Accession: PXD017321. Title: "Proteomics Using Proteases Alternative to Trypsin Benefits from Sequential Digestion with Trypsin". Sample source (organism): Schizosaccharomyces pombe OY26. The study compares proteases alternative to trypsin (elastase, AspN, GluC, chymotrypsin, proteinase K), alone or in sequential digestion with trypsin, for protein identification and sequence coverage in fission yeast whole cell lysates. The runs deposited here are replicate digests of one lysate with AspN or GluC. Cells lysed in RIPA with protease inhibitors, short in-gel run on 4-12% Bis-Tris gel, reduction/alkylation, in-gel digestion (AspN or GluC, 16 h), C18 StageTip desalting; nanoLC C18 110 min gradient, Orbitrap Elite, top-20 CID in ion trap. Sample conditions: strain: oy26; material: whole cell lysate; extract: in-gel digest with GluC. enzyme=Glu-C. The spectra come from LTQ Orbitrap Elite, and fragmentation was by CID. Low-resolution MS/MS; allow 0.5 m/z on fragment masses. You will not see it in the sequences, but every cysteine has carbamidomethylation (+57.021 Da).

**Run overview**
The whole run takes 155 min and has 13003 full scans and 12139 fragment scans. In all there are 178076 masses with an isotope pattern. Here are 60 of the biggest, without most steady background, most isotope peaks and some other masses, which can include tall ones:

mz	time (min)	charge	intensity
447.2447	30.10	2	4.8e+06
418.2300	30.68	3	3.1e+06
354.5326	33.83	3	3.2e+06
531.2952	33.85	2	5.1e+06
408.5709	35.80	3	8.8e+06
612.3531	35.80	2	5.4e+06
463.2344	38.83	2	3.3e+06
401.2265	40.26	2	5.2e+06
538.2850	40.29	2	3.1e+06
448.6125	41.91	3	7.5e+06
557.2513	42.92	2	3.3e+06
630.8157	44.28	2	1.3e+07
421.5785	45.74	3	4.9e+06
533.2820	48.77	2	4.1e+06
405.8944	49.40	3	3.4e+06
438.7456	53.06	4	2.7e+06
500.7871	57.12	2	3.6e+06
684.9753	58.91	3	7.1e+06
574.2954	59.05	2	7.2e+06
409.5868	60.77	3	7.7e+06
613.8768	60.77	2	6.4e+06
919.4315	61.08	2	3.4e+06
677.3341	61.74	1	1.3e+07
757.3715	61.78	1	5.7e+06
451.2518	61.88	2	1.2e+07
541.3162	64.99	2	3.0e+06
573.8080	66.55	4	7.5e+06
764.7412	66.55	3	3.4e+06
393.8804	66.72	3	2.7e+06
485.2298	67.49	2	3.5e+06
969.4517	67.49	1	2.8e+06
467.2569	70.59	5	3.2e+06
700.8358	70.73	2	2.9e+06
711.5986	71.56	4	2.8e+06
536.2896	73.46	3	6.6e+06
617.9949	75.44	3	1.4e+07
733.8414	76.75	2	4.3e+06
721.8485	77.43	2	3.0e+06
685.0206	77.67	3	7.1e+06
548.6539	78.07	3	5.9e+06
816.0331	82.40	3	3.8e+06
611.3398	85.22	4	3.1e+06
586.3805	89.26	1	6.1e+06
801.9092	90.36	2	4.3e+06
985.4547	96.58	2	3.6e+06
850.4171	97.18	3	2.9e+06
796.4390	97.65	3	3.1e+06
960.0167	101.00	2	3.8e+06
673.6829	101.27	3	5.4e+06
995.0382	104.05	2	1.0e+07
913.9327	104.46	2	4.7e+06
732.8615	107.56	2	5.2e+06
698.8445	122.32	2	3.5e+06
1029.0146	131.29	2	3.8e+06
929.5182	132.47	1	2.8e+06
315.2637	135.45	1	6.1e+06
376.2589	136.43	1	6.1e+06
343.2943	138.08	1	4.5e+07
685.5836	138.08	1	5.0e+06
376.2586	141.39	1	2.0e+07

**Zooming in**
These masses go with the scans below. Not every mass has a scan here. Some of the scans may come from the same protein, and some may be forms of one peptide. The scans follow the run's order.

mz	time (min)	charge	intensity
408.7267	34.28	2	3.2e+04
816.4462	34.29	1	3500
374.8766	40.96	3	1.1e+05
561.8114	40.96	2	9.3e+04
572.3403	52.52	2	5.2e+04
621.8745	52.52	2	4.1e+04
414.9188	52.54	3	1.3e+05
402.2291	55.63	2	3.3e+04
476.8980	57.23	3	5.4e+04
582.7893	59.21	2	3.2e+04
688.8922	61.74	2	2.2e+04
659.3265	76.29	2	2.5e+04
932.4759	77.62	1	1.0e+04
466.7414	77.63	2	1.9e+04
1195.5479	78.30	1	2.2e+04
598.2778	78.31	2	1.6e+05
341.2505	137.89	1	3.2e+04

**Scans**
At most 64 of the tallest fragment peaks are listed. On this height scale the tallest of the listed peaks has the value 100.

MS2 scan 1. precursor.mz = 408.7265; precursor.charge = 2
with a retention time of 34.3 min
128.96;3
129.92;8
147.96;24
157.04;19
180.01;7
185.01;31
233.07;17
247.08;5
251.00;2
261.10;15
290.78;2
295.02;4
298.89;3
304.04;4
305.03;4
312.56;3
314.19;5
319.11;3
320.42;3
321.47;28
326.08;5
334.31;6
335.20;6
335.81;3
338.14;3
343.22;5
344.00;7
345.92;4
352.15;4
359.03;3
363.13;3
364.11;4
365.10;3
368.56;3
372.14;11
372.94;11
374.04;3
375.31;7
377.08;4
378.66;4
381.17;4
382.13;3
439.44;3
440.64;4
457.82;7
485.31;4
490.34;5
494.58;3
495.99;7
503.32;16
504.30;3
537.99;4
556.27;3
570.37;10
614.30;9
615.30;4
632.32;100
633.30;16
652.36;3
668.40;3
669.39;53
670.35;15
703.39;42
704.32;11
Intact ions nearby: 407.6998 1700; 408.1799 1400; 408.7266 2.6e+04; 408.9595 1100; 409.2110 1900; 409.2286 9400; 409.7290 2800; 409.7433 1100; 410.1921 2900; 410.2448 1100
Sequences that fit:
1) IAEKQVE, probability 0.85
2) LAQKDIE, probability 0.10
Ion assignments (top candidate): 147.96: y1 +E | 247.08: y2 +V | 375.31: y3 +Q | 503.32: y4 +K | 632.32: y5 +E | 703.39: y6 +A | 185.01: b2 +IA | 314.19: b3 +E | 570.37: b5 +KQ | 669.39: b6 +V | 485.31: y4-H2O | 614.30: y5-H2O | 652.36: b6-NH3 | 157.04: a2 | 504.30: y4 13C | 633.30: y5 13C | 670.35: b6 13C | 704.32: y6 13C

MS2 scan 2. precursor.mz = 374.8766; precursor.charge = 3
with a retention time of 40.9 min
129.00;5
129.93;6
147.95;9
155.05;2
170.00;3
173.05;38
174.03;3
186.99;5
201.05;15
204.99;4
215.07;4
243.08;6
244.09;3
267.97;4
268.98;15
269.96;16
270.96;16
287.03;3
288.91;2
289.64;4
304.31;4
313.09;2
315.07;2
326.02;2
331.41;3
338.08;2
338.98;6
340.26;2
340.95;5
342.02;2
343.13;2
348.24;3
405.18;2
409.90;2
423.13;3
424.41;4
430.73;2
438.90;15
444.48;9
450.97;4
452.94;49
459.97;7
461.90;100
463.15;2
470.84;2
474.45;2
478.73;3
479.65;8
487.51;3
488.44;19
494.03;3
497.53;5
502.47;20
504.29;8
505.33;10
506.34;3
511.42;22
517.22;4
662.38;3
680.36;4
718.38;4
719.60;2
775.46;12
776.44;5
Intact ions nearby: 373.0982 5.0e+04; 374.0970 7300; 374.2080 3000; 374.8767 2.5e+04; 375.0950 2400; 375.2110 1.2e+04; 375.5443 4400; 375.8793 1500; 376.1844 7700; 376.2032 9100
Sequences that fit:
1) TVNKYKIAGE, probability 0.99
Ion assignments: 147.95: y1 +E | 204.99: y2 +G | 517.22: y5 +KIA | 680.36: y6 +Y | 461.90: y8^2+ +NK | 511.42: y9^2+ +V | 201.05: b2 +TV | 315.07: b3 +N | 488.44: b9^2+ | 452.94: y8-H2O^2+ | 502.47: y9-H2O^2+ | 173.05: a2 | 479.65: b9-H2O^2+ or b9-NH3^2+

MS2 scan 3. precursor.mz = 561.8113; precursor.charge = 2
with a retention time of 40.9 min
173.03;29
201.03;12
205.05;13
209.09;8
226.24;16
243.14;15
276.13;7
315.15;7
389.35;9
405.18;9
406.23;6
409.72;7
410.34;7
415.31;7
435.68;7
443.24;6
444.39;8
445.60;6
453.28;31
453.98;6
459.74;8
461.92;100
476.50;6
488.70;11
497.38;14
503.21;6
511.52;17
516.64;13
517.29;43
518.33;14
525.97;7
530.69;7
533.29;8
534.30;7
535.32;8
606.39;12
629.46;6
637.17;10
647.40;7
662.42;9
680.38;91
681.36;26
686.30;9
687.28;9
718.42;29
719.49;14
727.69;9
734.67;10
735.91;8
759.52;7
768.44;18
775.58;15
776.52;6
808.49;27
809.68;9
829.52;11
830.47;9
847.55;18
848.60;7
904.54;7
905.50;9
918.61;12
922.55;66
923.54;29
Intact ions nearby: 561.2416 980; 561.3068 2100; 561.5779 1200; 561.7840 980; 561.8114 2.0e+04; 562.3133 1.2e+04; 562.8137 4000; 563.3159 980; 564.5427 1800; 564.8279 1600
Same neutral mass as scan 2, in a different charge state and at about the same time. Shared peaks include scan 2's b2, b3, y2, y5, y6, y8^2+ and y9^2+.
Sequences that fit:
1) TVNKYKIAGE, probability 0.99
Ion assignments: 205.05: y2 +GE | 276.13: y3 +A | 389.35: y4 +I | 517.29: y5 +K | 680.38: y6 +Y | 808.49: y7 +K | 922.55: y8 +N | 461.92: y8^2+ | 511.52: y9^2+ +V | 201.03: b2 +TV | 315.15: b3 +N | 443.24: b4 +K | 606.39: b5 +Y | 847.55: b7 +KI | 918.61: b8 +A | 662.42: y6-H2O | 904.54: y8-H2O | 905.50: y8-NH3 | 829.52: b7-H2O | 415.31: a4 | 518.33: y5 13C | 681.36: y6 13C | 809.68: y7 13C | 848.60: b7 13C | 923.54: y8 13C

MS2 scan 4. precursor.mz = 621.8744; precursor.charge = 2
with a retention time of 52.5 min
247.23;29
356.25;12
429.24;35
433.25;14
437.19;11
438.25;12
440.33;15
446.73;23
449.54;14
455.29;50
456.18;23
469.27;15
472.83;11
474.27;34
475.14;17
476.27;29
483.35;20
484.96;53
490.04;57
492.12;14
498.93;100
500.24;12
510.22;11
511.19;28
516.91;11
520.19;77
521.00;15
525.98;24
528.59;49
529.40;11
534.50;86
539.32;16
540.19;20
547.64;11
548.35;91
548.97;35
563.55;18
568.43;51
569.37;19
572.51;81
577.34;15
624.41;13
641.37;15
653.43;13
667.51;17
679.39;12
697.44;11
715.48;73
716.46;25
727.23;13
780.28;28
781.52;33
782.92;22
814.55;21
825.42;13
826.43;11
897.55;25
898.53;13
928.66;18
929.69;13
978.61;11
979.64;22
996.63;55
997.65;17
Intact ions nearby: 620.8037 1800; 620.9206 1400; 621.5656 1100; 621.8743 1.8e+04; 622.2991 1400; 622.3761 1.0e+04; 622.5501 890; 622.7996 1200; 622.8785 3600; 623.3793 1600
Sequences that fit:
1) VSQNVIKKVVE, probability 0.99
Ion assignments: 247.23: y2 +VE | 474.27: y4 +KV | 715.48: y6 +IK | 814.55: y7 +V | 928.66: y8 +N | 572.51: y10^2+ +SQ | 429.24: b4 | 641.37: b6 +VI | 897.55: b8 +KK | 996.63: b9 +V | 498.93: b9^2+ | 548.35: b10^2+ +V | 697.44: y6-H2O | 510.22: b5-H2O | 978.61: b9-H2O | 979.64: b9-NH3 | 716.46: y6 13C | 898.53: b8 13C | 929.69: y8 13C | 997.65: b9 13C

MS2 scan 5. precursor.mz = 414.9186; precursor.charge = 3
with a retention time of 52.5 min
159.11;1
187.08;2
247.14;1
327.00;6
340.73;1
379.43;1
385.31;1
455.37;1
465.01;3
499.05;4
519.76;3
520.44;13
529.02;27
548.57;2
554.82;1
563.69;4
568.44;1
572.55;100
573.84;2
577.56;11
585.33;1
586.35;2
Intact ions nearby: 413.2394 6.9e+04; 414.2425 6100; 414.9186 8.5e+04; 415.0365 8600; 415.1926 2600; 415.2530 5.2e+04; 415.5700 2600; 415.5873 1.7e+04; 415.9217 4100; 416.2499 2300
The same neutral mass as scan 4, at another charge and at about the same time. Recurring here: that scan's b9^2+, b10^2+ and y10^2+.
Sequences that fit:
1) VSQNVIKKVVE, probability 0.99
Ion assignments: 465.01: y8^2+ | 529.02: y9^2+ +Q | 572.55: y10^2+ +S | 499.05: b9^2+ | 548.57: b10^2+ +V | 519.76: y9-H2O^2+

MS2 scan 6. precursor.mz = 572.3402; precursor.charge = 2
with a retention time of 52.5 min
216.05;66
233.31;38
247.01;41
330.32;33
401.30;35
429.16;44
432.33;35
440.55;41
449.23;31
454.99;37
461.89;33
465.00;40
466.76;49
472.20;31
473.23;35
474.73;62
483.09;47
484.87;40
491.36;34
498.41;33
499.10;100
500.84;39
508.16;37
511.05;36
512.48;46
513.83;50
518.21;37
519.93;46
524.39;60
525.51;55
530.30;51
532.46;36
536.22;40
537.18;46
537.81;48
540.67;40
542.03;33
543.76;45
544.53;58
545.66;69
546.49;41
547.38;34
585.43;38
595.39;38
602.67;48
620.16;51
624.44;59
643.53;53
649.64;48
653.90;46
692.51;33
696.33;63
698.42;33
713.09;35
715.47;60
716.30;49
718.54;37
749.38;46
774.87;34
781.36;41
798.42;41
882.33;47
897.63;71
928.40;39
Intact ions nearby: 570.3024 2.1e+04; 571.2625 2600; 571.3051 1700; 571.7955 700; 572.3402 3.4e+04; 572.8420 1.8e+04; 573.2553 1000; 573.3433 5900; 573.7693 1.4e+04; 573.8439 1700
Compared with scan 4, this peptide measures about 99.07 Da lighter. The two peak together, so the shorter may have broken off the longer in the ion source. Recurring here: that scan's y2, y6 and y8. Moved by the same mass: scan 4's b4 to 330.32 (b3 here), b8 to 798.42 (b7 here), b9 to 897.63 (b8 here).
Sequences that fit:
1) SQNVIKKVVE, probability 0.99
Ion assignments: 247.01: y2 +VE | 602.67: y5 +KKV | 715.47: y6 +I | 928.40: y8 +NV | 216.05: b2 +SQ | 330.32: b3 +N | 429.16: b4 +V | 798.42: b7 +IKK | 897.63: b8 +V

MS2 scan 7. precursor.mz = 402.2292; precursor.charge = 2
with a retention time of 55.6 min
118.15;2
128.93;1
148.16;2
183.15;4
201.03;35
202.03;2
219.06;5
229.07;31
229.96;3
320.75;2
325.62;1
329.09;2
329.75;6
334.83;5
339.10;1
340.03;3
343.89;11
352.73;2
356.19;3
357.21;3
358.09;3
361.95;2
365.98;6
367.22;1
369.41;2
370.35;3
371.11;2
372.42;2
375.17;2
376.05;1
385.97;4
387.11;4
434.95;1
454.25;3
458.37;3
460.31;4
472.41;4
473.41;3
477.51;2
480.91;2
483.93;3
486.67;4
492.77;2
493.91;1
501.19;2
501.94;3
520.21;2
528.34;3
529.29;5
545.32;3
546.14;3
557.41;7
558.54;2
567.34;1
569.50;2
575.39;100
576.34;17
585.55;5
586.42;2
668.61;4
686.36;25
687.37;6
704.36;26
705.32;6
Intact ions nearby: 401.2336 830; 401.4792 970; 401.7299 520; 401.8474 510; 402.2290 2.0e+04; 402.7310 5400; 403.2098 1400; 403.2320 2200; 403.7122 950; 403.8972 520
Sequences that fit:
1) VEDKLTV, probability 0.99
Ion assignments: 219.06: y2 +TV | 460.31: y4 +KL | 575.39: y5 +D | 704.36: y6 +E | 229.07: b2 +VE | 472.41: b4 +DK | 686.36: b6 +LT | 454.25: b4-H2O | 201.03: a2 | 576.34: y5 13C | 705.32: y6 13C

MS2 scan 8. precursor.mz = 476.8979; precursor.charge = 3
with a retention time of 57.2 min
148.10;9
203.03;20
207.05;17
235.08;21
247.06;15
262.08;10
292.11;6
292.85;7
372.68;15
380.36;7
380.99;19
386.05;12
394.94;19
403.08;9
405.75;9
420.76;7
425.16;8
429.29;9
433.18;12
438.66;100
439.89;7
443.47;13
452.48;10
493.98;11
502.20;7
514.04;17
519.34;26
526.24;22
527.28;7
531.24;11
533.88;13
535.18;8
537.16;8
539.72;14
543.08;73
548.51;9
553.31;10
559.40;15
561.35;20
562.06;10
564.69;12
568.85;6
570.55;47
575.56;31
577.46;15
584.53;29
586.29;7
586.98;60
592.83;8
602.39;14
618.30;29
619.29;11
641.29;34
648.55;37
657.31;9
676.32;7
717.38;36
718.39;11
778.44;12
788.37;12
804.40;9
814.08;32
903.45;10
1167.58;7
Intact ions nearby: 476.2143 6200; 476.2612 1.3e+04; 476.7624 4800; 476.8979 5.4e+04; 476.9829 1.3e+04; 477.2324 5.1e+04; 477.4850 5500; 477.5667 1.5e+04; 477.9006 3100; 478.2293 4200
Sequences that fit: not identified

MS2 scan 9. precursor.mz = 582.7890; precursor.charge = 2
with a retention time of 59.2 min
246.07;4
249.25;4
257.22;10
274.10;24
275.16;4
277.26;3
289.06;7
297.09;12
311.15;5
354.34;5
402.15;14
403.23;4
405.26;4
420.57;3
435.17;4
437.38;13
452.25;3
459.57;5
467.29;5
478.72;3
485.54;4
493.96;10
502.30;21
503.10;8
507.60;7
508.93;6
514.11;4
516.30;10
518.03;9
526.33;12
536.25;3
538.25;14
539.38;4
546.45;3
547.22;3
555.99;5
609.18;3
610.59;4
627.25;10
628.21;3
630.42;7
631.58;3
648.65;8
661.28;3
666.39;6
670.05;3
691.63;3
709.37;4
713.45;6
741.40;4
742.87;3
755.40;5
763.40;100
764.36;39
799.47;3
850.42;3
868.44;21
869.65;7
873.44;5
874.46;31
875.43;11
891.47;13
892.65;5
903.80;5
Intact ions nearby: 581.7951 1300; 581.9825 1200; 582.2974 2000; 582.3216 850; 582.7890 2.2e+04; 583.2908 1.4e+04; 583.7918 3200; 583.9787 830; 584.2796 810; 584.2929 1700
Sequences that fit:
1) LCQPGAKIYD, probability 0.99
Ion assignments: 297.09: y2 +YD | 538.25: y4 +KI | 666.39: y6 +GA | 763.40: y7 +P | 891.47: y8 +Q | 526.33: y9^2+ +C | 274.10: b2 +LC | 402.15: b3 +Q | 627.25: b6 +PGA | 755.40: b7 +K | 868.44: b8 +I | 516.30: b9^2+ +Y | 873.44: y8-H2O | 874.46: y8-NH3 | 437.38: y8-H2O^2+ | 850.42: b8-H2O | 246.07: a2 | 403.23: b3 13C | 539.38: y4 13C | 628.21: b6 13C | 764.36: y7 13C | 875.43: y8-NH3 13C | 892.65: y8 13C

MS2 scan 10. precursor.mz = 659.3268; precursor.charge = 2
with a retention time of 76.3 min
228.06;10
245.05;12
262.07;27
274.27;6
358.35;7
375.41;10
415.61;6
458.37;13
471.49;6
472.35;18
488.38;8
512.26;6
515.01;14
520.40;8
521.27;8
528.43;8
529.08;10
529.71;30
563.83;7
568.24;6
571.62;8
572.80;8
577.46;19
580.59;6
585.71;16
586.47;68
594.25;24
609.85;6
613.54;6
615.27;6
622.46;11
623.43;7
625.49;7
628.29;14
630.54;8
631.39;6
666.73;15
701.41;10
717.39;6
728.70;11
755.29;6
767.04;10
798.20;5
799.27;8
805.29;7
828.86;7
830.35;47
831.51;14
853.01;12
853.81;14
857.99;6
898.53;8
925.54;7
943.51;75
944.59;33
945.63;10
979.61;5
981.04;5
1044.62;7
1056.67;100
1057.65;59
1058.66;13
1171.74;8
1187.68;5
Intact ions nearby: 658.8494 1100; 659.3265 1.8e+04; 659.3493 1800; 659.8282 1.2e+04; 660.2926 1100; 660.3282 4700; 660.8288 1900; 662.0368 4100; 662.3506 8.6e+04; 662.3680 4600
Sequences that fit:
1) ICVRGDELLNE, probability 0.99
Ion assignments: 262.07: y2 +NE | 375.41: y3 +L | 488.38: y4 +L | 1044.62: y9 | 274.27: b2 +IC | 586.47: b5 +VRG | 701.41: b6 +D | 830.35: b7 +E | 943.51: b8 +L | 472.35: b8^2+ | 1056.67: b9 +L | 245.05: y2-NH3 | 1187.68: y10-NH3 | 512.26: b4-NH3 | 568.24: b5-H2O | 925.54: b8-H2O | 529.08: b9^2+ or b4 | 831.51: b7 13C | 944.59: b8 13C | 1057.65: b9 13C

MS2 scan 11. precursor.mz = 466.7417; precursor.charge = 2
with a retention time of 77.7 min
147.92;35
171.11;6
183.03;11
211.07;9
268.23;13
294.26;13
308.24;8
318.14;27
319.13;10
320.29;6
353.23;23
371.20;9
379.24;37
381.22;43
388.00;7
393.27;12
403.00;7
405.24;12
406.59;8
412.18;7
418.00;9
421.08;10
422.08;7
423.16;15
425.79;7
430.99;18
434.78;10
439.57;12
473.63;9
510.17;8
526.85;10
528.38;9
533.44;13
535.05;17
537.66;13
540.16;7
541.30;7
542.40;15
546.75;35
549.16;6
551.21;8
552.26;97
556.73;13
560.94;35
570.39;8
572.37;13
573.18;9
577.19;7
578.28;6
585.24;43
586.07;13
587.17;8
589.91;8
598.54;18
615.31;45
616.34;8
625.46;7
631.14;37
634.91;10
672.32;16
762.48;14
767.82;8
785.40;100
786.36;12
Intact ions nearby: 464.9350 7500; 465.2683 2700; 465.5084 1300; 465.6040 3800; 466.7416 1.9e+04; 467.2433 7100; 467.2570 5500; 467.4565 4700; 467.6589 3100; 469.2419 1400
Sequences that fit:
1) VAPLSM[Oxidation]GIE, probability 0.90
2) M[Oxidation]GLAPSVIE, probability 0.10
Ion assignments (top candidate): 147.92: y1 +E | 318.14: y3 +GI | 552.26: y5 +SM[Oxidation] | 762.48: y7 +PL | 171.11: b2 +VA | 268.23: b3 +P | 381.22: b4 +L | 615.31: b6 +SM[Oxidation] | 672.32: b7 +G | 785.40: b8 +I | 353.23: a4 | 616.34: b6 13C | 786.36: b8 13C

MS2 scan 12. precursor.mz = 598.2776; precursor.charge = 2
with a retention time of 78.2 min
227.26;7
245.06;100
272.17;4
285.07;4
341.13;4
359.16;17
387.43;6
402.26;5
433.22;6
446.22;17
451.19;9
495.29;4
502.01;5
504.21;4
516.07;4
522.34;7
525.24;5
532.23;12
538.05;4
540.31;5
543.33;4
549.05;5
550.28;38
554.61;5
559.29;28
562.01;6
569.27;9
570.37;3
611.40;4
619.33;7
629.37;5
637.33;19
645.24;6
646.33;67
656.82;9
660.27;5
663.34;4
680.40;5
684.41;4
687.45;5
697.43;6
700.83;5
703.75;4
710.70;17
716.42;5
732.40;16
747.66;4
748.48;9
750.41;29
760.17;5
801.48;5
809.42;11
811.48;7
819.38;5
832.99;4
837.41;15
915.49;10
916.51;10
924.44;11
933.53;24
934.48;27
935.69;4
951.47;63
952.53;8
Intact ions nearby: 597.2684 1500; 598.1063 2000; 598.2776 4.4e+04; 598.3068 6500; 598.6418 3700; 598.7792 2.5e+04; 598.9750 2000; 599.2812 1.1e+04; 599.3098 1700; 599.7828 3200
Sequences that fit:
1) TAVDYSLSNPE, probability 0.99
Ion assignments: 245.06: y2 +PE | 359.16: y3 +N | 446.22: y4 +S | 559.29: y5 +L | 646.33: y6 +S | 809.42: y7 +Y | 924.44: y8 +D | 272.17: b3 +TAV | 550.28: b5 +DY | 637.33: b6 +S | 750.41: b7 +L | 837.41: b8 +S | 951.47: b9 +N | 341.13: y3-H2O | 629.37: y6-NH3 | 532.23: b5-H2O | 619.33: b6-H2O | 732.40: b7-H2O | 819.38: b8-H2O | 933.53: b9-H2O | 934.48: b9-NH3 | 952.53: b9 13C

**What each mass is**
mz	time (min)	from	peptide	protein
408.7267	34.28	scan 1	IAEKQVE	SPAC1527.03
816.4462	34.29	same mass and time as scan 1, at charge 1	IAEKQVE	SPAC1527.03
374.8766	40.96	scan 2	TVNKYKIAGE	cdb4
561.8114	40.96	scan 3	TVNKYKIAGE	cdb4
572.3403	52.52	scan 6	SQNVIKKVVE	cdb4
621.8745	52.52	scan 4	VSQNVIKKVVE	cdb4
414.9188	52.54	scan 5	VSQNVIKKVVE	cdb4
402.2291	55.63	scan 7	VEDKLTV	SPAC1527.03
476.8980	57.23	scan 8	unlabelled	-
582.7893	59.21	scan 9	LCQPGAKIYD	cdb4
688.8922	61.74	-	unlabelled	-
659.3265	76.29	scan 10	ICVRGDELLNE	cdb4
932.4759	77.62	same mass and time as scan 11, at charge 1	VAPLSM[Oxidation]GIE	ssa2
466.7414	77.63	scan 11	VAPLSM[Oxidation]GIE	ssa2
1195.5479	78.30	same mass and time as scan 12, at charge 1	TAVDYSLSNPE	cdb4
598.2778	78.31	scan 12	TAVDYSLSNPE	cdb4
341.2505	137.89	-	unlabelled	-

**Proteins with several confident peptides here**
- Scans 1 and 7: 2 peptides of Uncharacterized HTH La-type RNA-binding protein C1527.03 (SPAC1527.03, Q9P6K0). These scans cover residues 119-125 and 469-475 of its 475 residues.
- Scans 2, 3, 4, 5, 6, 9, 10 and 12: 6 peptides of Curved DNA-binding protein (cdb4, Q09184). These scans cover residues 10-62 of its 381 residues.